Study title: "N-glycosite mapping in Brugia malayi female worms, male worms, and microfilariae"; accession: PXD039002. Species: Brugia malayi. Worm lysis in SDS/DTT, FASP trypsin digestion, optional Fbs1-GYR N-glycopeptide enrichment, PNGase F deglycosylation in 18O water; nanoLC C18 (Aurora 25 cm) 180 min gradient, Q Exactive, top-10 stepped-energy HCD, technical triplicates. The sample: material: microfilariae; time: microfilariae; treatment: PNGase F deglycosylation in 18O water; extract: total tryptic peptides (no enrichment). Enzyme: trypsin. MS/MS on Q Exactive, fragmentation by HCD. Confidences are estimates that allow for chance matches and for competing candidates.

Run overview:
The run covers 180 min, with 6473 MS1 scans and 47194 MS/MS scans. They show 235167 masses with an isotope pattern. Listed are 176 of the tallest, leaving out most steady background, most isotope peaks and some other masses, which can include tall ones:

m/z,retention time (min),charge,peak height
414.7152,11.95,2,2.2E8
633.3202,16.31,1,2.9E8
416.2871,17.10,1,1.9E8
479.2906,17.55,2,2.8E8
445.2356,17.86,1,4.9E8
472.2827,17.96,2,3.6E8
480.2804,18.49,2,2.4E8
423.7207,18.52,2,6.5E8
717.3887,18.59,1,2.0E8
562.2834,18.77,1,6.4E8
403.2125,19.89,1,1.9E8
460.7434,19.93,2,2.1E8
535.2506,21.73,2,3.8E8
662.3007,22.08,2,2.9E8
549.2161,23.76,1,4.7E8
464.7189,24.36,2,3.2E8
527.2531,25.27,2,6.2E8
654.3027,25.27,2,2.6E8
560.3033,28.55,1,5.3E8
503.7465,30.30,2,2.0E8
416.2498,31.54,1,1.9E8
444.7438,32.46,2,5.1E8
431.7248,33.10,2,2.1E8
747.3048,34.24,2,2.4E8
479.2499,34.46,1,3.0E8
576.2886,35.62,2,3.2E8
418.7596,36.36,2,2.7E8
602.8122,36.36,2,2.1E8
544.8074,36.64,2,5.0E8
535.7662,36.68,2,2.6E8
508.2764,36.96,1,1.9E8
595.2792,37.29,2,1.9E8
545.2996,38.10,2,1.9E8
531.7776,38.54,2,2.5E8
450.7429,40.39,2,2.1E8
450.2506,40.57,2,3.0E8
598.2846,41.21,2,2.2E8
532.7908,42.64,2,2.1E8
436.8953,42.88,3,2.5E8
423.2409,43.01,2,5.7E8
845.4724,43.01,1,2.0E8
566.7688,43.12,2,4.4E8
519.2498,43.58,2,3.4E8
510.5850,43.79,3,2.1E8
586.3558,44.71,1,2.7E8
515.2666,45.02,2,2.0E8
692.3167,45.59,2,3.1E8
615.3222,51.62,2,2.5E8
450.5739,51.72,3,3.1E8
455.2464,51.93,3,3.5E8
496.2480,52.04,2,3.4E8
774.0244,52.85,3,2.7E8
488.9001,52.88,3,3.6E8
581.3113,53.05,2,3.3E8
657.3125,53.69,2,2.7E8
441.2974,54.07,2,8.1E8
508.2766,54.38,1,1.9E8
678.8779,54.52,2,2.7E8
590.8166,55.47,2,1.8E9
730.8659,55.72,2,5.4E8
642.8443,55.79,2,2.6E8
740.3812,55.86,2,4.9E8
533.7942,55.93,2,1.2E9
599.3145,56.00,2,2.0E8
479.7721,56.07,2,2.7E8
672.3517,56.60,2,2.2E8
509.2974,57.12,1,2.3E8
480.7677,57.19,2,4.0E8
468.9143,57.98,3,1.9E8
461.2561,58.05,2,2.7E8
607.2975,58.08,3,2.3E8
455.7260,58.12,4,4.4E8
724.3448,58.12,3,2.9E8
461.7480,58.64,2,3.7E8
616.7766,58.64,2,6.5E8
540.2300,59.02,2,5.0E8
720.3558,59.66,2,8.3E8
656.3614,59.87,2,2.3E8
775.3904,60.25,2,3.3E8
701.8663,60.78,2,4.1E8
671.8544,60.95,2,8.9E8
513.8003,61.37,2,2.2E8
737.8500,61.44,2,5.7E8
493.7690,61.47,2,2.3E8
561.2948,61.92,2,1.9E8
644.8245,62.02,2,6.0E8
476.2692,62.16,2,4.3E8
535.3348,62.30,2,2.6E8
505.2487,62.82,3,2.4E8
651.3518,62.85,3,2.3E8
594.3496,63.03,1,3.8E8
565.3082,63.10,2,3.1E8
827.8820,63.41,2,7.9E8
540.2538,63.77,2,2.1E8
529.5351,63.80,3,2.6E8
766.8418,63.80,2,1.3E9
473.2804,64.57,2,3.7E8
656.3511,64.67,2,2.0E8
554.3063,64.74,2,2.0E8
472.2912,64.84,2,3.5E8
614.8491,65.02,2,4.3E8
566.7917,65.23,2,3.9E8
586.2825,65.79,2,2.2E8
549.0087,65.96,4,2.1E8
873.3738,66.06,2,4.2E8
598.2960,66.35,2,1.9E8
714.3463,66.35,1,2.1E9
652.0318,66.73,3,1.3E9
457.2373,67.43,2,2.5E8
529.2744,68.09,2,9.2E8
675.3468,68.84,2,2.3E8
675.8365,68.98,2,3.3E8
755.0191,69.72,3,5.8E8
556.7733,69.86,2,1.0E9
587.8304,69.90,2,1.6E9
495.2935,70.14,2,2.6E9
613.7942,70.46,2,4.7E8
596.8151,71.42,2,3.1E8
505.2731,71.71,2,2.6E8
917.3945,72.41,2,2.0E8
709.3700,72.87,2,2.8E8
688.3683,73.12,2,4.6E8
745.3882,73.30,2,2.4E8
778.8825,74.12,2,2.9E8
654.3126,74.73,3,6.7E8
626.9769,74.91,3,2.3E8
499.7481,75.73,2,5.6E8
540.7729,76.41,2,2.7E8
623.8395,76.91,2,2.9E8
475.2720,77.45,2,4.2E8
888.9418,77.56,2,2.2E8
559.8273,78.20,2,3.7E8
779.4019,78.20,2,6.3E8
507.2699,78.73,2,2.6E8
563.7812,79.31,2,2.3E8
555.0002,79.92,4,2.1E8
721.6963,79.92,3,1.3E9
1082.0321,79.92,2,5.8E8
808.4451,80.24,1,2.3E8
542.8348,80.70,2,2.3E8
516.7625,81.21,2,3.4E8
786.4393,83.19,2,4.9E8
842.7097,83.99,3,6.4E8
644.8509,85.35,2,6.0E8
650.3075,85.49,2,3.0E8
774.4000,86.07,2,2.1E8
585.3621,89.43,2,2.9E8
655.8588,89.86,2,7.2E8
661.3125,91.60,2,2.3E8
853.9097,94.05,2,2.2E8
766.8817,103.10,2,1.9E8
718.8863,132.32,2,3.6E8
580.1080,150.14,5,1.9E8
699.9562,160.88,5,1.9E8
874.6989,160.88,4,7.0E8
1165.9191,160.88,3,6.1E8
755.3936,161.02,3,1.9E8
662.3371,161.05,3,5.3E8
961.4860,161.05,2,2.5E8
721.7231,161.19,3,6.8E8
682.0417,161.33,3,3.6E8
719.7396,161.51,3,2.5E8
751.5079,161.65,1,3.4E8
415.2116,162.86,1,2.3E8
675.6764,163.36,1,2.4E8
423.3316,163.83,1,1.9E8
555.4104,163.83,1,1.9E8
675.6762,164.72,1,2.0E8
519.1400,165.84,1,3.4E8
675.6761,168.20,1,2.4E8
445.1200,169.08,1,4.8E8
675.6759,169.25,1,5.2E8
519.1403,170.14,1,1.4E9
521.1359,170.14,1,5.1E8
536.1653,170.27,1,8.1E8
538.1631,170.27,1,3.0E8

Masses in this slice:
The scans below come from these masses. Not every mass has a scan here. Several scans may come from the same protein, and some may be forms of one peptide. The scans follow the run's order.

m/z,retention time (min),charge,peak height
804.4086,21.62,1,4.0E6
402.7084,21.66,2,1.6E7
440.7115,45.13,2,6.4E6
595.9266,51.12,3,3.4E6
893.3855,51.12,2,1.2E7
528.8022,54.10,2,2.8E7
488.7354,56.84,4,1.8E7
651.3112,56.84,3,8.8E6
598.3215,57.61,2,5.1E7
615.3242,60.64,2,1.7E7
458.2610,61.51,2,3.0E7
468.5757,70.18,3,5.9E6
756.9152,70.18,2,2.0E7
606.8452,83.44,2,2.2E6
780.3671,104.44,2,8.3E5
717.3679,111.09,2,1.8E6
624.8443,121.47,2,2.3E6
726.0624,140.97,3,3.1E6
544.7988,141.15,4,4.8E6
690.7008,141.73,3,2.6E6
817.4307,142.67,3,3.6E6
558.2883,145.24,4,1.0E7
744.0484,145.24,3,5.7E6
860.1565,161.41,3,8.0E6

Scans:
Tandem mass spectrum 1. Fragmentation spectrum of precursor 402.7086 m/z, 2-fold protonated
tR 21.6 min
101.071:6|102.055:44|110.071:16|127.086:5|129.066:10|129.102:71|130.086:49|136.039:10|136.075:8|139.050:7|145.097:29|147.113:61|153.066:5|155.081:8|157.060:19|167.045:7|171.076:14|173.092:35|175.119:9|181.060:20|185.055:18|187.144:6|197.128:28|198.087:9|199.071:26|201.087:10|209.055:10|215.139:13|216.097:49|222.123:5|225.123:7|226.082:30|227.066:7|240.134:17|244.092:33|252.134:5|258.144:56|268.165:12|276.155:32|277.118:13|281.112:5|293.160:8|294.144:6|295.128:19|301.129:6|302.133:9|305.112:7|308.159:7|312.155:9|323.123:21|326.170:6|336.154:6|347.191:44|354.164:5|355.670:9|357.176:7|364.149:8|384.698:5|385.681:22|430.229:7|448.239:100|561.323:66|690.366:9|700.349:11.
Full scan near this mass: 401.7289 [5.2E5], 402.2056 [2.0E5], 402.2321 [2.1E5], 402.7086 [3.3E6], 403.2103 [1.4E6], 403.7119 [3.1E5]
Assignments: 147.113 -> y1 +K, 276.155 -> y2 +E, 347.191 -> y3 +A, 448.239 -> y4 +T, 561.323 -> y5 +I, 690.366 -> y6 +E, 244.092 -> b2 +NE, 357.176 -> b3 +I, 129.102 -> y1-H2O, 130.086 -> y1-NH3, 258.144 -> y2-H2O, 430.229 -> y4-H2O, 226.082 -> b2-H2O, 227.066 -> b2-NH3, 216.097 -> a2, 145.097 -> int. TA-CO, 155.081 -> int. TA-H2O, 173.092 -> int. TA, 187.144 -> int. IT-CO, 197.128 -> int. IT-H2O, 201.087 -> int. AE, 215.139 -> int. IT, 302.133 -> int. TAE, 102.055 -> immonium E
Interpretation: NEITAEK (99%)

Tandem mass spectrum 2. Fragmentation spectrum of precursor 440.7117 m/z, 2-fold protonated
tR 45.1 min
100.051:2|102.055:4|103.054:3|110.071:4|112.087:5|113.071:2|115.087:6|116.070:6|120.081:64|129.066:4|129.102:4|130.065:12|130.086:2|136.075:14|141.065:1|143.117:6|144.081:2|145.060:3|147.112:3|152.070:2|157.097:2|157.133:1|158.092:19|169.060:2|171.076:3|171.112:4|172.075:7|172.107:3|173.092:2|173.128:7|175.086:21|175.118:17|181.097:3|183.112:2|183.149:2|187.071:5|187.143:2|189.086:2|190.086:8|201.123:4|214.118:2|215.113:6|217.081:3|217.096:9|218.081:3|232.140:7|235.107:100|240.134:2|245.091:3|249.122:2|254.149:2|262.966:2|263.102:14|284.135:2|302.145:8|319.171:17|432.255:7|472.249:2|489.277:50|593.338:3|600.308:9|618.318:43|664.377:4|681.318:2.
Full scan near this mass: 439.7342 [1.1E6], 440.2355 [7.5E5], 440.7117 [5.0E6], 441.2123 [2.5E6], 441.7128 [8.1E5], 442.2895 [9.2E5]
Assignments: 175.118 -> y1 +R, 232.140 -> y2 +G, 319.171 -> y3 +S, 432.255 -> y4 +L, 489.277 -> y5 +G, 618.318 -> y6 +E, 263.102 -> b2 +DF, 158.092 -> y1-NH3, 215.113 -> y2-NH3, 302.145 -> y3-NH3, 472.249 -> y5-NH3, 600.308 -> y6-H2O, 245.091 -> b2-H2O, 235.107 -> a2, 143.117 -> int. GL-CO, 145.060 -> int. SG, 169.060 -> int. EG-H2O, 171.112 -> int. GL, 173.128 -> int. LS-CO, 183.112 -> int. LS-H2O, 187.071 -> int. EG, 201.123 -> int. LS, 102.055 -> immonium E, 112.087 -> immonium R-NH3, 120.081 -> immonium F
Interpretation: DFEGLSGR (99%)

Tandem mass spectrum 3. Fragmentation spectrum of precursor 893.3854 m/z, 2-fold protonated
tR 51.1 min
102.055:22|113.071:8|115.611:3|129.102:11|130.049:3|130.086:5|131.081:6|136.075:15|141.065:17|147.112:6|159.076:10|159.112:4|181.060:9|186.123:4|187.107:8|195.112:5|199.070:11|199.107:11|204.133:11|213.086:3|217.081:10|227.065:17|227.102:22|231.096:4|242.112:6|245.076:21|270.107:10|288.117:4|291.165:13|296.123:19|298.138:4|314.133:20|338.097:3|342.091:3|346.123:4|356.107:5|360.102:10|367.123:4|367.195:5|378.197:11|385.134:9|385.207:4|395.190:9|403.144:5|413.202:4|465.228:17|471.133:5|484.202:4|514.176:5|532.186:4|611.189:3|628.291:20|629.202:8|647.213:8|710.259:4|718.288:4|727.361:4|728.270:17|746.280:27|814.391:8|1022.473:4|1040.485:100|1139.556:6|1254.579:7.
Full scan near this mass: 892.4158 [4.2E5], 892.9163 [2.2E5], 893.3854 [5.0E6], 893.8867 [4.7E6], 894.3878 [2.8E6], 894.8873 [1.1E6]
Assignments: 147.112 -> y1 +K, 204.133 -> y2 +G, 291.165 -> y3 +S, 378.197 -> y4 +S, 465.228 -> y5 +S, 628.291 -> y6 +Y, 727.361 -> y7 +V, 814.391 -> y8 +S, 1040.485 -> y10 +PE, 1139.556 -> y11 +V, 1254.579 -> y12 +D, 159.076 -> b2 +GT, 288.117 -> b3 +E, 403.144 -> b4 +D, 532.186 -> b5 +E, 647.213 -> b6 +D, 746.280 -> b7 +V, 129.102 -> y1-H2O, 130.086 -> y1-NH3, 186.123 -> y2-H2O, 187.107 -> y2-NH3, 1022.473 -> y10-H2O, 141.065 -> b2-H2O, 270.107 -> b3-H2O, 385.134 -> b4-H2O, 514.176 -> b5-H2O, 629.202 -> b6-H2O, 728.270 -> b7-H2O, 131.081 -> a2, 718.288 -> a7, 199.070 -> int. ES-H2O, 199.107 -> int. PE-CO, 213.086 -> int. TE-H2O, 217.081 -> int. ES, 227.065 -> int. ED-H2O, 227.102 -> int. PE, 231.096 -> int. TE, 245.076 -> int. ED, 296.123 -> int. PES-H2O, 314.133 -> int. PES, 342.091 -> int. DED-H2O, 346.123 -> int. TED, 360.102 -> int. DED, 413.202 -> int. VPES, 102.055 -> immonium E, 136.075 -> immonium Y
Interpretation: GTEDEDVPESVYSSSGK (99%)

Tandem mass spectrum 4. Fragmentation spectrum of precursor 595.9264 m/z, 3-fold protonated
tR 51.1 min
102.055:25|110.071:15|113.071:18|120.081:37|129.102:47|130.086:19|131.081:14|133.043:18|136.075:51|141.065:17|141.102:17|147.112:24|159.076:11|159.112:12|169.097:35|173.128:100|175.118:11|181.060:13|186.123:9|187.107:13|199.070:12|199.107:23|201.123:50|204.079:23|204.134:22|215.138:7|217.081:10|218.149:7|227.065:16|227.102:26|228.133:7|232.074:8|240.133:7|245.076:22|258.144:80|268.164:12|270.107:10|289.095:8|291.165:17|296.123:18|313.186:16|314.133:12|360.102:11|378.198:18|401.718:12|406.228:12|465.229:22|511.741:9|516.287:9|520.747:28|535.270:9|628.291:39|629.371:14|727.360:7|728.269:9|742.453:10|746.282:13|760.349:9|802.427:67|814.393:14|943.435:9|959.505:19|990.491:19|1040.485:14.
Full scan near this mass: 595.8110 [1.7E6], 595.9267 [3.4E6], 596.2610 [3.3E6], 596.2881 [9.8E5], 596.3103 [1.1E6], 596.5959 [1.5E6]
Same neutral mass as scan 3, at another charge and at about the same time. Recurring here: scan 3's y2, y3, y4, y5, y6, y7, y8 and y10.
Assignments: 147.112 -> y1 +K, 204.134 -> y2 +G, 291.165 -> y3 +S, 378.198 -> y4 +S, 465.229 -> y5 +S, 628.291 -> y6 +Y, 727.360 -> y7 +V, 814.393 -> y8 +S, 943.435 -> y9 +E, 1040.485 -> y10 +P, 520.747 -> y10++, 159.076 -> b2 +GT, 746.282 -> b7, 129.102 -> y1-H2O, 130.086 -> y1-NH3, 186.123 -> y2-H2O, 187.107 -> y2-NH3, 511.741 -> y10-H2O++, 141.065 -> b2-H2O, 270.107 -> b3-H2O, 728.269 -> b7-H2O, 131.081 -> a2, 296.123 -> int. PES-H2O, 314.133 -> int. PES, 360.102 -> int. DED, 102.055 -> immonium E, 136.075 -> immonium Y
Interpretation: GTEDEDVPESVYSSSGK (99%)

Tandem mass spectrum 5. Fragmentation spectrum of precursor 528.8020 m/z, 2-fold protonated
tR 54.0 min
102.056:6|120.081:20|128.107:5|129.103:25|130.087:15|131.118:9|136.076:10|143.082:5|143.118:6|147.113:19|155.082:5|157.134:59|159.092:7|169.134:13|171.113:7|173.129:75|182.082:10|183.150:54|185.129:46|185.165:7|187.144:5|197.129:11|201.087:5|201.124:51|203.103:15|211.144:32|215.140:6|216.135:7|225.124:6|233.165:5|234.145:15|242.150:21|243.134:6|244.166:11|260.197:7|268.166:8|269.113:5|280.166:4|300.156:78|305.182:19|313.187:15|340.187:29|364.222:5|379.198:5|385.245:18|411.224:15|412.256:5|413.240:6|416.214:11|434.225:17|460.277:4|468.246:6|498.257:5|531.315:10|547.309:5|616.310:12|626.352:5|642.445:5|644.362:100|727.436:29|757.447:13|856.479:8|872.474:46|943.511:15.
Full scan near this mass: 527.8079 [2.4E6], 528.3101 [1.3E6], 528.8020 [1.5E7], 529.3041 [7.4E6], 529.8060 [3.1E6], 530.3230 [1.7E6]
Assignments: 147.113 -> y1 +K, 234.145 -> y2 +S, 305.182 -> y3 +A, 434.225 -> y4 +E, 547.309 -> y5 +I, 644.362 -> y6 +P, 757.447 -> y7 +I, 872.474 -> y8 +D, 943.511 -> y9 +A, 185.129 -> b2 +LA, 300.156 -> b3 +D, 413.240 -> b4 +I, 129.103 -> y1-H2O, 130.087 -> y1-NH3, 216.135 -> y2-H2O, 416.214 -> y4-H2O, 626.352 -> y6-H2O, 157.134 -> a2, 385.245 -> a4, 183.150 -> int. IP-CO, 201.087 -> int. EA, 211.144 -> int. IP, 215.140 -> int. IE-CO, 225.124 -> int. IE-H2O, 243.134 -> int. IE, 340.187 -> int. PIE, 411.224 -> int. PIEA, 498.257 -> int. PIEAS, 102.056 -> immonium E
Interpretation: LADIPIEASK (99%)

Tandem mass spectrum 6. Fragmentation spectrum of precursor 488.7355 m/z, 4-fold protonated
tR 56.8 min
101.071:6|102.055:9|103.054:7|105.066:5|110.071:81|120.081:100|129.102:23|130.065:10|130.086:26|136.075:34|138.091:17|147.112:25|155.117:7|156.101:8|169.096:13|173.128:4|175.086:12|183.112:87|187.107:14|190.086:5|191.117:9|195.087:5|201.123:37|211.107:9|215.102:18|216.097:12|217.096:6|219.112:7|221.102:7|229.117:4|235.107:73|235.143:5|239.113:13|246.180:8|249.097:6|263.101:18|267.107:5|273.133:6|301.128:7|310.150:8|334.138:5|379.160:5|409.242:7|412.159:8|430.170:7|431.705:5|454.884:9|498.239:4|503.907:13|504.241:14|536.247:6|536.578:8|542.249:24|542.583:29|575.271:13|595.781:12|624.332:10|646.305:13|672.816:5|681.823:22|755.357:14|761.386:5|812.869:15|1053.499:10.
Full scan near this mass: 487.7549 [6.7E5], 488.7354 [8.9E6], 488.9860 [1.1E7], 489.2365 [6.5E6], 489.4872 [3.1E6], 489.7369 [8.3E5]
Assignments: 147.112 -> y1 +K, 246.180 -> y2 +V, 409.242 -> y3 +Y, 624.332 -> y5 +SQ, 761.386 -> y6 +H, 1053.499 -> y8 +YE, 595.781 -> y9++ +H, 646.305 -> y10++ +T, 681.823 -> y11++ +A, 454.884 -> y11+++, 755.357 -> y12++ +F, 503.907 -> y12+++, 812.869 -> y13++ +D, 542.249 -> y13+++, 575.271 -> y14+++ +V, 431.705 -> y14++++, 229.117 -> b2 +EV, 129.102 -> y1-H2O, 130.086 -> y1-NH3, 672.816 -> y11-H2O++, 211.107 -> b2-H2O, 102.055 -> a1, 201.123 -> a2, 187.107 -> int. VD-CO, 191.117 -> int. FA-CO, 215.102 -> int. VD, 216.097 -> int. SQ, 219.112 -> int. FA, 221.102 -> int. TH-H2O, 235.107 -> int. DF-CO, 239.113 -> int. TH, 249.097 -> int. EH-H2O, 263.101 -> int. DF, 267.107 -> int. EH, 273.133 -> int. HY-CO, 301.128 -> int. HY, 310.150 -> int. ATH, 334.138 -> int. DFA, 379.160 -> int. SQY, 412.159 -> int. HYE-H2O, 430.170 -> int. HYE, 101.071 -> immonium Q, 110.071 -> immonium H, 120.081 -> immonium F, 136.075 -> immonium Y, 504.241 -> y12+++ 13C, 542.583 -> y13+++ 13C
Interpretation: EVVDFATHYEHSQYVK (99%)

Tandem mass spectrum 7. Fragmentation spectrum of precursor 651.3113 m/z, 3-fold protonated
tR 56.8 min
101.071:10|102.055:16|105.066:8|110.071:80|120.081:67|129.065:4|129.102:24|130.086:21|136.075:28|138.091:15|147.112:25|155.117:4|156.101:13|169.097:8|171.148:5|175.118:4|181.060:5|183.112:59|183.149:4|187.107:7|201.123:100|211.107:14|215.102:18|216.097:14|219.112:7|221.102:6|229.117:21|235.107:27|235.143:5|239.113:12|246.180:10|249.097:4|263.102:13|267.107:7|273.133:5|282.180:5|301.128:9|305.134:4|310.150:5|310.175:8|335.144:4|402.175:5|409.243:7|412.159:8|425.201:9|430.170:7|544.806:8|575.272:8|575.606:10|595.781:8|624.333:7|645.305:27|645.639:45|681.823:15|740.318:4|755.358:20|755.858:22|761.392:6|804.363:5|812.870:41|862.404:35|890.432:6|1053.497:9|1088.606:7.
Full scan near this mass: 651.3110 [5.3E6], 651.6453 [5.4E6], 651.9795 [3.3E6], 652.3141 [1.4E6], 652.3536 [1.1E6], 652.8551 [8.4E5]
The same neutral mass as scan 6, in a different charge state and at about the same time. Shared peaks include scan 6's y5, y6, y8, y9++, y11++, y12++, y13++ and y14+++.
Assignments: 147.112 -> y1 +K, 246.180 -> y2 +V, 409.243 -> y3 +Y, 624.333 -> y5 +SQ, 761.392 -> y6 +H, 890.432 -> y7 +E, 1053.497 -> y8 +Y, 595.781 -> y9++ +H, 681.823 -> y11++ +AT, 755.358 -> y12++ +F, 812.870 -> y13++ +D, 862.404 -> y14++ +V, 575.272 -> y14+++, 229.117 -> b2 +EV, 129.102 -> y1-H2O, 130.086 -> y1-NH3, 804.363 -> y13-NH3++, 211.107 -> b2-H2O, 310.175 -> b3-H2O, 425.201 -> b4-H2O, 102.055 -> a1, 201.123 -> a2, 645.305 -> p-H2O+++, 645.639 -> p-NH3+++, 187.107 -> int. VD-CO, 215.102 -> int. VD, 216.097 -> int. SQ, 219.112 -> int. FA, 221.102 -> int. TH-H2O, 235.107 -> int. DF-CO, 239.113 -> int. TH, 249.097 -> int. EH-H2O, 263.102 -> int. DF, 267.107 -> int. EH, 273.133 -> int. HY-CO, 301.128 -> int. HY, 310.150 -> int. ATH, 402.175 -> int. THY, 412.159 -> int. HYE-H2O, 430.170 -> int. HYE, 101.071 -> immonium Q, 110.071 -> immonium H, 120.081 -> immonium F, 136.075 -> immonium Y, 575.606 -> y14+++ 13C, 755.858 -> y12++ 13C
Interpretation: EVVDFATHYEHSQYVK (99%)

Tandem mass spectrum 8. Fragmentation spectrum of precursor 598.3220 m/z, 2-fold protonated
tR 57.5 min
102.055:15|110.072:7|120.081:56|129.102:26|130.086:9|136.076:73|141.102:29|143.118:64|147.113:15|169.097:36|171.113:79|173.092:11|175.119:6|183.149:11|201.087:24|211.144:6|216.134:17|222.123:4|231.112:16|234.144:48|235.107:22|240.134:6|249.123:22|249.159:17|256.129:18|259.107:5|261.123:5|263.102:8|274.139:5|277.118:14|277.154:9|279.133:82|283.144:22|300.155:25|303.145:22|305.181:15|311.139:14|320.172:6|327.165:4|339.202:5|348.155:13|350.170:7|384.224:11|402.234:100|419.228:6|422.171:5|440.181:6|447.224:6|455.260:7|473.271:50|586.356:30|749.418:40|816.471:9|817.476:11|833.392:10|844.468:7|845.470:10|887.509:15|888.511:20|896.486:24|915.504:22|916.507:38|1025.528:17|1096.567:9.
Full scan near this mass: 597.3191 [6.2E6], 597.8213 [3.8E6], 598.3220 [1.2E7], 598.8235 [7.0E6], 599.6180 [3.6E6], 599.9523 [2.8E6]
Assignments: 147.113 -> y1 +K, 234.144 -> y2 +S, 305.181 -> y3 +A, 402.234 -> y4 +P, 473.271 -> y5 +A, 586.356 -> y6 +I, 749.418 -> y7 +Y, 896.486 -> y8 +F, 1025.528 -> y9 +E, 1096.567 -> y10 +A, 171.113 -> b2 +VA, 300.155 -> b3 +E, 447.224 -> b4 +F, 129.102 -> y1-H2O, 130.086 -> y1-NH3, 216.134 -> y2-H2O, 384.224 -> y4-H2O, 455.260 -> y5-H2O, 143.118 -> a2, 419.228 -> a4, 141.102 -> int. AP-CO, 169.097 -> int. AP, 173.092 -> int. AE-CO, 201.087 -> int. AE, 240.134 -> int. APA, 249.123 -> int. EF-CO, 249.159 -> int. YI-CO, 256.129 -> int. PAS, 259.107 -> int. EF-H2O, 277.118 -> int. EF, 277.154 -> int. YI, 283.144 -> int. FY-CO, 311.139 -> int. FY, 327.165 -> int. APAS, 348.155 -> int. AEF, 422.171 -> int. EFY-H2O, 440.181 -> int. EFY, 102.055 -> immonium E, 120.081 -> immonium F, 136.076 -> immonium Y
Interpretation: VAEFYIAPASK (99%)

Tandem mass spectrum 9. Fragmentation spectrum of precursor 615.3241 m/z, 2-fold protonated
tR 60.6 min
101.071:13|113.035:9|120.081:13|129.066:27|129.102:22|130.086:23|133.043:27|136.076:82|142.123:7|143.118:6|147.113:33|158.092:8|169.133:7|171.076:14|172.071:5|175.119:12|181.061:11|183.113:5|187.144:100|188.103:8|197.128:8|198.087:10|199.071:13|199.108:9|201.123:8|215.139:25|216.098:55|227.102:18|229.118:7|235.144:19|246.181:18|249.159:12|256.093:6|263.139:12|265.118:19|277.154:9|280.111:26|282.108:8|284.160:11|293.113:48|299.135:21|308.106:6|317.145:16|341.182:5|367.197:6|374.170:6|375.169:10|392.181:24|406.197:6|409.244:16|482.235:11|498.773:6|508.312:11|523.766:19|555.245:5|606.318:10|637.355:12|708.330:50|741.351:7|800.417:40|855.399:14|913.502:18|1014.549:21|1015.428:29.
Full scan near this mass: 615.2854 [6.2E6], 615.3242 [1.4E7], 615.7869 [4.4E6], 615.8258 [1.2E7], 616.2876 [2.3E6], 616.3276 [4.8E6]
Assignments: 147.113 -> y1 +K, 246.181 -> y2 +V, 409.244 -> y3 +Y, 508.312 -> y4 +V, 637.355 -> y5 +E, 800.417 -> y6 +Y, 913.502 -> y7 +L, 1014.549 -> y8 +T, 216.098 -> b2 +TN, 317.145 -> b3 +T, 129.102 -> y1-H2O, 130.086 -> y1-NH3, 498.773 -> y8-H2O++, 198.087 -> b2-H2O, 199.071 -> b2-NH3, 299.135 -> b3-H2O, 188.103 -> a2, 606.318 -> p-H2O++, 374.170 -> int. YEV-H2O, 392.181 -> int. YEV, 406.197 -> int. LYE, 555.245 -> int. YEVY, 136.076 -> immonium Y
Interpretation: TNTLYEVYVK (99%)

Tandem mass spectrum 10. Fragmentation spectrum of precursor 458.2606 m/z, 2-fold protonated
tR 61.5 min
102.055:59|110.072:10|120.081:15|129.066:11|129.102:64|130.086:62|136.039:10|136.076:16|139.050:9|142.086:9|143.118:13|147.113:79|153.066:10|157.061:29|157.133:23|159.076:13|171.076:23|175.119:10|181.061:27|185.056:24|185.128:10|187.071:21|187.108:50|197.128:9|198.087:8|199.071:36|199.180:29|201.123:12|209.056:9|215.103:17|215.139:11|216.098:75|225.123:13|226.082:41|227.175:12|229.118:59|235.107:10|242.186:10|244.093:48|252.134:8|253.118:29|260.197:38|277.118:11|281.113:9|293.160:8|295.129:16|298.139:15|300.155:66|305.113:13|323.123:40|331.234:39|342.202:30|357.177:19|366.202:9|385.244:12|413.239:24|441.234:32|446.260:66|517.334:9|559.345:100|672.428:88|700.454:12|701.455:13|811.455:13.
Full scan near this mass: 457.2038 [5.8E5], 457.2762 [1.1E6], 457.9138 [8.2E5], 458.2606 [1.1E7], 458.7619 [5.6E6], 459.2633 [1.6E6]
Assignments: 147.113 -> y1 +K, 260.197 -> y2 +L, 331.234 -> y3 +A, 446.260 -> y4 +D, 559.345 -> y5 +I, 672.428 -> y6 +L, 244.093 -> b2 +NE, 357.177 -> b3 +L, 129.102 -> y1-H2O, 130.086 -> y1-NH3, 242.186 -> y2-H2O, 226.082 -> b2-H2O, 216.098 -> a2, 300.155 -> int. IDA, 342.202 -> int. LID, 413.239 -> int. LIDA, 102.055 -> immonium E
Interpretation: NELIDALK (99%)

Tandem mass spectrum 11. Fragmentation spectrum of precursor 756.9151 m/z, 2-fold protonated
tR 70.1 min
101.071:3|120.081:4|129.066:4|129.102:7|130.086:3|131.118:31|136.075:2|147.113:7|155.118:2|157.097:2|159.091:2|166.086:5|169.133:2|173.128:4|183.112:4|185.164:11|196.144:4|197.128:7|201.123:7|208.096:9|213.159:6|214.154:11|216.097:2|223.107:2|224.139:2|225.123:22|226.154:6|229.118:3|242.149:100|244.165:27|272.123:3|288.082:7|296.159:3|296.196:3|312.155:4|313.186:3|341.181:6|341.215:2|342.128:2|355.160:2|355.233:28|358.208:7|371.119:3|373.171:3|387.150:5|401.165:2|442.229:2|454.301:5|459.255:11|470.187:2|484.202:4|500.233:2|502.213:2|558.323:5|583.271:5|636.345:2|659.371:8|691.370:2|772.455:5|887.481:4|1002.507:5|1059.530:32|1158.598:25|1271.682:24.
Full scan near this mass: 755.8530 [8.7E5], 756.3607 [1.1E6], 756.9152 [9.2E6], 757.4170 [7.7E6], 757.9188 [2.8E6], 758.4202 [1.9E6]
Assignments: none
Interpretation: unknown

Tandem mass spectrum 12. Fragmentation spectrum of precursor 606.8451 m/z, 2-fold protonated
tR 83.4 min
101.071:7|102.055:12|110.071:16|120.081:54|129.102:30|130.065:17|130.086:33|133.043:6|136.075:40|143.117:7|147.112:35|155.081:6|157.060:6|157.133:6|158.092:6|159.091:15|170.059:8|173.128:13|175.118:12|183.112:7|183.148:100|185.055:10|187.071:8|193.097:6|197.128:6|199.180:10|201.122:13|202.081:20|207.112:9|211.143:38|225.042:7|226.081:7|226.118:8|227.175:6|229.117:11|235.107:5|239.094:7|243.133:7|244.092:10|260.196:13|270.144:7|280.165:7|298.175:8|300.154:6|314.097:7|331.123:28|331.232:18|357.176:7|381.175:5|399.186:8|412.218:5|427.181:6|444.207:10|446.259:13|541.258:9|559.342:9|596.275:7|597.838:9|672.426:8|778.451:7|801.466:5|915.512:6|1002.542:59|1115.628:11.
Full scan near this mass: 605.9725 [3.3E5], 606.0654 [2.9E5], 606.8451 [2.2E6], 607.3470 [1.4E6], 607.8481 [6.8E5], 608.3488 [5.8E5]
Compared with scan 10, the neutral mass is about 297.17 Da heavier. Shared peaks include scan 10's y1, y2, y3, y4, y5 and y6. Moved by the same mass: scan 10's b2 to 541.258 (b5 here).
Assignments: 147.112 -> y1 +K, 260.196 -> y2 +L, 331.232 -> y3 +A, 446.259 -> y4 +D, 559.342 -> y5 +I, 672.426 -> y6 +L, 801.466 -> y7 +E, 915.512 -> y8 +N, 1002.542 -> y9 +S, 1115.628 -> y10 +L, 211.143 -> b2 +PL, 298.175 -> b3 +S, 412.218 -> b4 +N, 541.258 -> b5 +E, 129.102 -> y1-H2O, 130.086 -> y1-NH3, 280.165 -> b3-H2O, 183.148 -> a2, 597.838 -> p-H2O++, 173.128 -> int. LS-CO, 183.112 -> int. LS-H2O, 187.071 -> int. DA, 199.180 -> int. LI-CO, 201.122 -> int. LS, 202.081 -> int. SN, 226.081 -> int. NE-H2O, 227.175 -> int. LI, 229.117 -> int. ID, 243.133 -> int. EL, 244.092 -> int. NE, 300.154 -> int. IDA, 331.123 -> int. SNE, 357.176 -> int. NEL, 444.207 -> int. LSNE, 102.055 -> immonium E
Interpretation: PLSNELIDALK (99%)

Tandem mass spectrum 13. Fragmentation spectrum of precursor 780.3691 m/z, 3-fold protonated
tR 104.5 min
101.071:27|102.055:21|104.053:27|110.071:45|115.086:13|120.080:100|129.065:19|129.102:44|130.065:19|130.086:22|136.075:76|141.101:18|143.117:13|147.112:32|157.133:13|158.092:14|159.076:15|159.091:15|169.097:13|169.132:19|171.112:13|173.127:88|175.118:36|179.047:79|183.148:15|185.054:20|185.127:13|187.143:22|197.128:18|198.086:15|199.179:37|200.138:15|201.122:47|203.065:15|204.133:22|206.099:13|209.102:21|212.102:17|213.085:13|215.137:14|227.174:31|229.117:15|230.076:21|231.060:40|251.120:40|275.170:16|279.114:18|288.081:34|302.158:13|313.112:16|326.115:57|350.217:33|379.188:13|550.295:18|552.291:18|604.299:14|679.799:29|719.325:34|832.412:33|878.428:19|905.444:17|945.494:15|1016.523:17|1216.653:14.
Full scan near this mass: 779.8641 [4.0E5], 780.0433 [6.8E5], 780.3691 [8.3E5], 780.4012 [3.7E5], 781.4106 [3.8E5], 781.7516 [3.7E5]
Assignments: 147.112 -> y1 +K, 204.133 -> y2 +G, 275.170 -> y3 +A, 604.299 -> y6 +NTN, 719.325 -> y7 +D, 832.412 -> y8 +L, 945.494 -> y9 +L, 1016.523 -> y10 +A, 231.060 -> b2 +DD, 288.081 -> b3 +G, 129.102 -> y1-H2O, 130.086 -> y1-NH3, 203.065 -> a2, 136.075 -> immonium Y
Interpretation: DDGASSLSYGLN(deam)AAALLDNTNAGK (90%)

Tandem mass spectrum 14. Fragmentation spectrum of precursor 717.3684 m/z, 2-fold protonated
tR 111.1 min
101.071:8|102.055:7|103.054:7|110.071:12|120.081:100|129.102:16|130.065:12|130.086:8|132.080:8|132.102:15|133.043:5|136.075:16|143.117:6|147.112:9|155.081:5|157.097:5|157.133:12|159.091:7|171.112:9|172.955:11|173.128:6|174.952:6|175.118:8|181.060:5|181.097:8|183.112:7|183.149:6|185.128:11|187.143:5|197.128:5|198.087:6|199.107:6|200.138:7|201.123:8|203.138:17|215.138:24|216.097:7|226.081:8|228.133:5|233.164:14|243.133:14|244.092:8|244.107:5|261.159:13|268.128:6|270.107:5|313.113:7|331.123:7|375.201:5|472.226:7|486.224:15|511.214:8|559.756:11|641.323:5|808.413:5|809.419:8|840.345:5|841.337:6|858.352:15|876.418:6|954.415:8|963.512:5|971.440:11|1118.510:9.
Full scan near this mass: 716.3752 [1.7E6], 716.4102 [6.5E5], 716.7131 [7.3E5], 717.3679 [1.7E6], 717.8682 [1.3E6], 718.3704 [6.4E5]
Assignments: 132.102 -> y1 +L, 203.138 -> y2 +A, 244.092 -> b2 +QD, 331.123 -> b3 +S, 858.352 -> b8, 971.440 -> b9 +I, 1118.510 -> b10 +F, 185.128 -> y2-H2O, 226.081 -> b2-H2O, 313.113 -> b3-H2O, 511.214 -> b5-H2O, 840.345 -> b8-H2O, 841.337 -> b8-NH3, 954.415 -> b9-NH3, 101.071 -> a1, 216.097 -> a2, 375.201 -> int. NIF, 641.323 -> int. PTSQNI, 120.081 -> immonium F
Interpretation: QDSPTSQNIFLAL (99%)

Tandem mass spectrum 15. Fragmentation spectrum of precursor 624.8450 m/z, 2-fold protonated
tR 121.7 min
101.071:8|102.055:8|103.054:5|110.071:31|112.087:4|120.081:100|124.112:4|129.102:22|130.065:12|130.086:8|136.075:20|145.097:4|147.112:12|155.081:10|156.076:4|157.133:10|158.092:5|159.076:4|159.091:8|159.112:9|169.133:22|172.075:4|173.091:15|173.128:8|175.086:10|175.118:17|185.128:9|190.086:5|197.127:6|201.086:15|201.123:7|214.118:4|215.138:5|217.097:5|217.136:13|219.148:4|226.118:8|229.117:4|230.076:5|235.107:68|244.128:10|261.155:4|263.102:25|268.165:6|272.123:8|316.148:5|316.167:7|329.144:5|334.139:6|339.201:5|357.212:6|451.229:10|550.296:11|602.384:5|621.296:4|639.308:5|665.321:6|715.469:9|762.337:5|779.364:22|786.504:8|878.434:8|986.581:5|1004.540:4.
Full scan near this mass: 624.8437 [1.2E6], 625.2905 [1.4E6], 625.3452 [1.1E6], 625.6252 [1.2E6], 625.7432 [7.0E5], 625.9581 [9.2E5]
Assignments: 147.112 -> y1 +K, 602.384 -> y6, 715.469 -> y7 +L, 786.504 -> y8 +A, 986.581 -> y10 +AE, 263.102 -> b2 +DF, 334.139 -> b3 +A, 129.102 -> y1-H2O, 130.086 -> y1-NH3, 235.107 -> a2, 226.118 -> int. TAA-H2O, 244.128 -> int. TAA, 272.123 -> int. AEA, 357.212 -> int. ALTA, 102.055 -> immonium E, 120.081 -> immonium F
Interpretation: DFAEALTAALVK (99%)

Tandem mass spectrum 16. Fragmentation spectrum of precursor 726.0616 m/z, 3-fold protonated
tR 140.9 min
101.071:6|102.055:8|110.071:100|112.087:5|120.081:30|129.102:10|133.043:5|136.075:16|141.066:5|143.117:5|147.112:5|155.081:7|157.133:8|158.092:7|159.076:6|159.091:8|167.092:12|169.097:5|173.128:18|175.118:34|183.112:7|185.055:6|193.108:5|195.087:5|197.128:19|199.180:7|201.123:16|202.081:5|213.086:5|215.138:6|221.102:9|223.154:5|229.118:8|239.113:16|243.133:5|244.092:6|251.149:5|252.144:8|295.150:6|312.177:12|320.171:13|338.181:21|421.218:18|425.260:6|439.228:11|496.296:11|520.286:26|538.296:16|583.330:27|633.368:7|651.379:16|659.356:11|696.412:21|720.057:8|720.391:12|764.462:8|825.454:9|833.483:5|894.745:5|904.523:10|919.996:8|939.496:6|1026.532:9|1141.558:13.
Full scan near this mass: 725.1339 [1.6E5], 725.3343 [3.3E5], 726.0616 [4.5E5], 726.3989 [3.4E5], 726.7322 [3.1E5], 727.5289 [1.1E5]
Assignments: 175.118 -> y1 +R, 312.177 -> y2 +H, 425.260 -> y3 +I, 496.296 -> y4 +A, 583.330 -> y5 +S, 696.412 -> y6 +L, 825.454 -> y7 +E, 939.496 -> y8 +N, 1026.532 -> y9 +S, 1141.558 -> y10 +D, 919.996 -> y17++, 659.356 -> y18+++ +H, 201.123 -> b2 +SL, 338.181 -> b3 +H, 439.228 -> b4 +T, 538.296 -> b5 +V, 651.379 -> b6 +L, 764.462 -> b7 +I, 158.092 -> y1-NH3, 295.150 -> y2-NH3, 183.112 -> b2-H2O, 320.171 -> b3-H2O, 421.218 -> b4-H2O, 520.286 -> b5-H2O, 633.368 -> b6-H2O, 833.483 -> b8-H2O, 904.523 -> b9-H2O, 173.128 -> a2, 720.057 -> p-H2O+++, 141.066 -> int. SA-H2O, 159.076 -> int. SA, 202.081 -> int. SN, 215.138 -> int. EL-CO, 221.102 -> int. HT-H2O, 223.154 -> int. LH-CO, 229.118 -> int. LD, 239.113 -> int. HT, 243.133 -> int. EL, 244.092 -> int. NE, 251.149 -> int. LH, 102.055 -> immonium E, 110.071 -> immonium H, 112.087 -> immonium R-NH3, 720.391 -> p-H2O+++ 13C
Interpretation: SLHTVLISALDSNELSAIHR (99%)

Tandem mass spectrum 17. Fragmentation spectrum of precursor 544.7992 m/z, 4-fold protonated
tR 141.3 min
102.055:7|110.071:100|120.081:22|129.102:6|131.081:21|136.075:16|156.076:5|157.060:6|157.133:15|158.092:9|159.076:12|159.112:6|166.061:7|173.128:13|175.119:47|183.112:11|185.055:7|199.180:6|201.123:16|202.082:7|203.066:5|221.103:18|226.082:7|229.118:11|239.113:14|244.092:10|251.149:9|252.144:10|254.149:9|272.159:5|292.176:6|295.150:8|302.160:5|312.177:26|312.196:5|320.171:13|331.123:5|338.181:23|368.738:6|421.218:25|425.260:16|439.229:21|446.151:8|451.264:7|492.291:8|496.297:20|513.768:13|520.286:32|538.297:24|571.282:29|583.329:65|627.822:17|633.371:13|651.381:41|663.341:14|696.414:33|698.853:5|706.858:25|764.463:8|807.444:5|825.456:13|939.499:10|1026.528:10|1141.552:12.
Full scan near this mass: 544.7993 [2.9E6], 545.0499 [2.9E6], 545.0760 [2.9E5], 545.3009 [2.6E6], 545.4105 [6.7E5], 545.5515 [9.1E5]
The same neutral mass as scan 16, in a different charge state and at about the same time. Shared peaks include scan 16's y3, y4, y5, y6, y7, y8, y9 and y10.
Assignments: 175.119 -> y1 +R, 312.177 -> y2 +H, 425.260 -> y3 +I, 496.297 -> y4 +A, 583.329 -> y5 +S, 696.414 -> y6 +L, 825.456 -> y7 +E, 939.499 -> y8 +N, 1026.528 -> y9 +S, 513.768 -> y9++, 1141.552 -> y10 +D, 571.282 -> y10++, 627.822 -> y11++ +L, 663.341 -> y12++ +A, 706.858 -> y13++ +S, 201.123 -> b2 +SL, 338.181 -> b3 +H, 439.229 -> b4 +T, 538.297 -> b5 +V, 651.381 -> b6 +L, 764.463 -> b7 +I, 158.092 -> y1-NH3, 295.150 -> y2-NH3, 807.444 -> y7-H2O, 183.112 -> b2-H2O, 320.171 -> b3-H2O, 421.218 -> b4-H2O, 520.286 -> b5-H2O, 633.371 -> b6-H2O, 173.128 -> a2, 131.081 -> int. SA-CO, 159.076 -> int. SA, 185.055 -> int. DS-H2O, 202.082 -> int. SN, 203.066 -> int. DS, 221.103 -> int. HT-H2O, 226.082 -> int. NE-H2O, 229.118 -> int. LD, 239.113 -> int. HT, 244.092 -> int. NE, 251.149 -> int. LH, 254.149 -> int. ISA-H2O, 272.159 -> int. ISA, 331.123 -> int. SNE, 446.151 -> int. DSNE, 451.264 -> int. LHTV, 102.055 -> immonium E, 110.071 -> immonium H
Interpretation: SLHTVLISALDSNELSAIHR (99%)

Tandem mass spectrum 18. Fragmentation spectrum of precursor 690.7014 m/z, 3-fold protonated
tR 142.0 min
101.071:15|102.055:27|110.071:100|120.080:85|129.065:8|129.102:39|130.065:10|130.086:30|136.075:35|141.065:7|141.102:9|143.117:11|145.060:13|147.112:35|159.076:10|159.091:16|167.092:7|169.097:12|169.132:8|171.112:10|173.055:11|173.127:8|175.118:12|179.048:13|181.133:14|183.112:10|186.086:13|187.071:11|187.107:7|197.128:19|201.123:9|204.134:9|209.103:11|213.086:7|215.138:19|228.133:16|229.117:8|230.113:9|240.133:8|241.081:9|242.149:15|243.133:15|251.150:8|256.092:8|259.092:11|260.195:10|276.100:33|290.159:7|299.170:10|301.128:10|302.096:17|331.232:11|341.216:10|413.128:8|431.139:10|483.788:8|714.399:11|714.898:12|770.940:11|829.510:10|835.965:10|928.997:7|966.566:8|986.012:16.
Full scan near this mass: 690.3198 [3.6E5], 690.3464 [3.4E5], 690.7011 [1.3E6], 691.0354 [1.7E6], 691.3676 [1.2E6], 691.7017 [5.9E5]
Assignments: 147.112 -> y1 +K, 260.195 -> y2 +L, 331.232 -> y3 +A, 829.510 -> y9, 966.566 -> y10 +H, 483.788 -> y10++, 714.399 -> y14++, 770.940 -> y15++ +L, 986.012 -> y19++, 129.102 -> y1-H2O, 130.086 -> y1-NH3, 187.107 -> a2, 230.113 -> int. SAA, 242.149 -> int. AAV, 299.170 -> int. LGQ, 302.096 -> int. N(deam)GE, 431.139 -> int. N(deam)GEE, 101.071 -> immonium Q, 102.055 -> immonium E, 110.071 -> immonium H, 136.075 -> immonium Y, 714.898 -> y14++ 13C
Interpretation: VN(deam)GEELGQLYHAVSAAVALK (80%)

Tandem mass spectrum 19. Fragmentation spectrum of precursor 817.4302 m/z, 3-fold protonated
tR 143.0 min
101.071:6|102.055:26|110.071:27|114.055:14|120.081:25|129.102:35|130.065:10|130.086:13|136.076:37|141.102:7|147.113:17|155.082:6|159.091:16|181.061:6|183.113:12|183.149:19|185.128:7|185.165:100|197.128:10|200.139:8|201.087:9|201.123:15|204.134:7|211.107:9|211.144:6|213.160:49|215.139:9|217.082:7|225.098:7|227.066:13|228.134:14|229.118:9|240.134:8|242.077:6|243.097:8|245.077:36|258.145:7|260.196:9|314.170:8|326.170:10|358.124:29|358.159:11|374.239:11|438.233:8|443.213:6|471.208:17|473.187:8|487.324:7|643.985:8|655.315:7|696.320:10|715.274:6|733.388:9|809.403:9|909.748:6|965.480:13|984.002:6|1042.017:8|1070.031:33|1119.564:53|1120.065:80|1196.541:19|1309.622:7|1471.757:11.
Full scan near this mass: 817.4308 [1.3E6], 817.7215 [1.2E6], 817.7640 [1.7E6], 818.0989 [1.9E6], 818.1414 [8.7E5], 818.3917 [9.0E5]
Assignments: 147.113 -> y1 +K, 260.196 -> y2 +L, 374.239 -> y3 +N, 487.324 -> y4 +I, 733.388 -> y6 +MD, 1471.757 -> y12, 984.002 -> y17++, 1070.031 -> y19++ +GD, 1119.564 -> y20++ +V, 213.160 -> b2 +LV, 129.102 -> y1-H2O, 130.086 -> y1-NH3, 185.165 -> a2, 326.170 -> int. PLD, 110.071 -> immonium H, 159.091 -> immonium W, 1120.065 -> y20++ 13C
Interpretation: LVVGDSAISHPLDWNLMDINLK (90%)

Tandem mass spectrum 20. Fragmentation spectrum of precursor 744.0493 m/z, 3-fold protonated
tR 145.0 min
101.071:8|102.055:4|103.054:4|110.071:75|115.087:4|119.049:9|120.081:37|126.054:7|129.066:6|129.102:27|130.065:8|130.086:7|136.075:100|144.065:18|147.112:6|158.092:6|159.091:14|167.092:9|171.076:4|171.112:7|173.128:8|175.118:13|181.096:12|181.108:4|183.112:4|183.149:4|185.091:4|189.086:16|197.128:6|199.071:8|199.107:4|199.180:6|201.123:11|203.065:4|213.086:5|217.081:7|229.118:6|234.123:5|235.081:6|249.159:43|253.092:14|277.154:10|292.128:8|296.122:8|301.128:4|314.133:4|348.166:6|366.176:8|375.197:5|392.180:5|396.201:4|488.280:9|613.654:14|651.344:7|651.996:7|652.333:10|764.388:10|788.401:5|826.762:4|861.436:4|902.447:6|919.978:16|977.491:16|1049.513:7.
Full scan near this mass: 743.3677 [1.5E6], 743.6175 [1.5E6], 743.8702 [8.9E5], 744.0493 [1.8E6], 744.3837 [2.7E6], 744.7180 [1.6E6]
Assignments: 175.118 -> y1 +R, 375.197 -> y3 +AE, 488.280 -> y4 +L, 651.344 -> y5 +Y, 788.401 -> y6 +H, 902.447 -> y7 +N, 1049.513 -> y8 +F, 764.388 -> y12++, 919.978 -> y15++ +PTL, 613.654 -> y15+++, 977.491 -> y16++ +D, 651.996 -> y16+++, 277.154 -> b2 +YI, 392.180 -> b3 +D, 158.092 -> y1-NH3, 249.159 -> a2, 171.112 -> int. PT-CO, 181.096 -> int. PT-H2O, 185.091 -> int. DP-CO, 199.107 -> int. PT, 201.123 -> int. ID-CO, 213.086 -> int. DP, 229.118 -> int. ID, 253.092 -> int. HD, 296.122 -> int. DPT-H2O, 301.128 -> int. HY, 314.133 -> int. DPT, 366.176 -> int. LHD, 102.055 -> immonium E, 110.071 -> immonium H, 120.081 -> immonium F, 136.075 -> immonium Y, 652.333 -> y16+++ 13C
Interpretation: YIDPTLHDLLFNHYLAER (99%)

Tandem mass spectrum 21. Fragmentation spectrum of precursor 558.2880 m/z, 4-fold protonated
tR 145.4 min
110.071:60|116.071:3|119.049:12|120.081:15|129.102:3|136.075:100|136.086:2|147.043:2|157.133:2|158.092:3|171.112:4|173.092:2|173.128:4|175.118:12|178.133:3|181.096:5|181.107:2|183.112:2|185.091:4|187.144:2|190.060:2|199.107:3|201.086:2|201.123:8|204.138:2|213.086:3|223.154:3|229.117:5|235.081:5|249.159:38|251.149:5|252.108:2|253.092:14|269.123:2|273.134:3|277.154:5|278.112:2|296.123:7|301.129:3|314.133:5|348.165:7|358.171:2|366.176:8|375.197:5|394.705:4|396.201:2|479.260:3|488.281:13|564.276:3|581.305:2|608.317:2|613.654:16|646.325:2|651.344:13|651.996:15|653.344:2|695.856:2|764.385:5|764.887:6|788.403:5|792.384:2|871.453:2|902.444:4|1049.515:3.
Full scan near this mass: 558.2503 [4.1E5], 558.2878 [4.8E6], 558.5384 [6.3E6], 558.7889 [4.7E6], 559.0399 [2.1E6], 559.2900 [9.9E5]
The same neutral mass as scan 20, in a different charge state and at about the same time. The peaks in common include that scan's y4, y5, y6, y7, y8, y12++, y15+++ and y16+++.
Assignments: 175.118 -> y1 +R, 375.197 -> y3 +AE, 488.281 -> y4 +L, 651.344 -> y5 +Y, 788.403 -> y6 +H, 394.705 -> y6++, 902.444 -> y7 +N, 1049.515 -> y8 +F, 695.856 -> y11++ +DLL, 764.385 -> y12++ +H, 871.453 -> y14++ +TL, 581.305 -> y14+++, 613.654 -> y15+++ +P, 651.996 -> y16+++ +D, 277.154 -> b2 +YI, 158.092 -> y1-NH3, 358.171 -> y3-NH3, 249.159 -> a2, 171.112 -> int. PT-CO, 173.092 -> int. AE-CO, 181.096 -> int. PT-H2O, 185.091 -> int. DP-CO, 199.107 -> int. PT, 201.086 -> int. AE, 201.123 -> int. ID-CO, 213.086 -> int. DP, 223.154 -> int. LH-CO, 229.117 -> int. ID, 251.149 -> int. LH, 252.108 -> int. NH, 253.092 -> int. HD, 273.134 -> int. HY-CO, 296.123 -> int. DPT-H2O, 301.129 -> int. HY, 314.133 -> int. DPT, 366.176 -> int. LHD, 479.260 -> int. LHDL, 564.276 -> int. PTLHD, 110.071 -> immonium H, 120.081 -> immonium F, 136.075 -> immonium Y, 764.887 -> y12++ 13C
Interpretation: YIDPTLHDLLFNHYLAER (99%)

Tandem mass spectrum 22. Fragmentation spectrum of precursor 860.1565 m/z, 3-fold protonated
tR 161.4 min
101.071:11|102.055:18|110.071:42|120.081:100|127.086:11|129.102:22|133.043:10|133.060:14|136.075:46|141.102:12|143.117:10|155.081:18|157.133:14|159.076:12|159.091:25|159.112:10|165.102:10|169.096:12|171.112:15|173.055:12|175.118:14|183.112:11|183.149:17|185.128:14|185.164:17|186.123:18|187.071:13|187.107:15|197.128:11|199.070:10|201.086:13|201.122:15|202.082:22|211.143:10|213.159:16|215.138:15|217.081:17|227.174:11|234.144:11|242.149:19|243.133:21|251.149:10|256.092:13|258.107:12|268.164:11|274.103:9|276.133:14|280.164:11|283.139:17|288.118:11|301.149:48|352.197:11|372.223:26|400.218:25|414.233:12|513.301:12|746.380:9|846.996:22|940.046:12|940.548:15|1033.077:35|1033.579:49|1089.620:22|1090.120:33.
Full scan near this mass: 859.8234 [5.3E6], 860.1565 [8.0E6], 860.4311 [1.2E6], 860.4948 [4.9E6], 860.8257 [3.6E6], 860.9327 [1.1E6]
Assignments: 234.144 -> y2 +SK, 846.996 -> y16++, 940.046 -> y18++ +SV, 1033.077 -> y20++ +GE, 1089.620 -> y21++ +L, 187.107 -> b2 +VS, 301.149 -> b3 +N, 400.218 -> b4 +V, 513.301 -> b5 +L, 129.102 -> y1-H2O, 169.096 -> b2-H2O, 283.139 -> b3-H2O, 159.112 -> a2, 372.223 -> a4, 256.092 -> int. GES-H2O, 268.164 -> int. GPL, 274.103 -> int. GES, 352.197 -> int. THL, 414.233 -> int. SNVL, 102.055 -> immonium E, 110.071 -> immonium H, 940.548 -> y18++ 13C, 1033.579 -> y20++ 13C, 1090.120 -> y21++ 13C
Interpretation: VSNVLGESVGPLSVILDTVTHLISK as its M+1 isotope (90%)

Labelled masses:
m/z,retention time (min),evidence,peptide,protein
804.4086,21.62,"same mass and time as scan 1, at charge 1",NEITAEK,Bma-cri-3
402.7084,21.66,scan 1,NEITAEK,Bma-cri-3
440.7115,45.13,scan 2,DFEGLSGR,bma-ostd-1
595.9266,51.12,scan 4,GTEDEDVPESVYSSSGK,Bma-cri-3
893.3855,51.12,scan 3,GTEDEDVPESVYSSSGK,Bma-cri-3
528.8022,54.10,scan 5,LADIPIEASK,bma-ostd-1
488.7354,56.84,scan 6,EVVDFATHYEHSQYVK,Bma-cri-3
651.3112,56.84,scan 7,EVVDFATHYEHSQYVK,Bma-cri-3
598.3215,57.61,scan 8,VAEFYIAPASK,Bma-cri-3
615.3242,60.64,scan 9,TNTLYEVYVK,bma-ostd-1
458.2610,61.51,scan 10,NELIDALK,Bma-cri-3
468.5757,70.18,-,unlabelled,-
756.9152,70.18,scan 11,unlabelled,-
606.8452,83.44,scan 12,PLSNELIDALK,Bma-cri-3
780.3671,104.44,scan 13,DDGASSLSYGLN(deam)AAALLDNTNAGK,bma-ostd-1
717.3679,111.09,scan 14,QDSPTSQNIFLAL,bma-ostd-1
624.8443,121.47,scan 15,DFAEALTAALVK,bma-ostd-1
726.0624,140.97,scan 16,SLHTVLISALDSNELSAIHR,bma-ostd-1
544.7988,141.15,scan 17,SLHTVLISALDSNELSAIHR,bma-ostd-1
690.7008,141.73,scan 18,VN(deam)GEELGQLYHAVSAAVALK (uncertain),"bma-ostd-1, if the peptide is right"
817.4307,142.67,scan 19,LVVGDSAISHPLDWNLMDINLK,bma-ostd-1
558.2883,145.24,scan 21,YIDPTLHDLLFNHYLAER,Bma-cri-3
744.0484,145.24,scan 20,YIDPTLHDLLFNHYLAER,Bma-cri-3
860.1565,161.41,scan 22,VSNVLGESVGPLSVILDTVTHLISK as its M+1 isotope,bma-ostd-1

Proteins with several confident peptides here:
- Scans 1, 3, 4, 6, 7, 8, 10, 12, 20 and 21: 7 peptides of Mitochondrial glycoprotein (Bma-cri-3, A0A4E9F3S9). These scans cover residues 44-61, 162-207 and 216-231 of its 242 residues.
- Scans 2, 5, 9, 13, 14, 15, 16, 17, 19 and 22: 9 peptides of Dolichyl-diphosphooligosaccharide--protein glycosyltransferase subunit 2 (bma-ostd-1, A0A0H5SK22). These scans cover residues 36-55, 62-71, 120-132, 146-181, 294-318, 335-344, 479-486 and 491-512 of its 642 residues. Scan 18 may belong here too.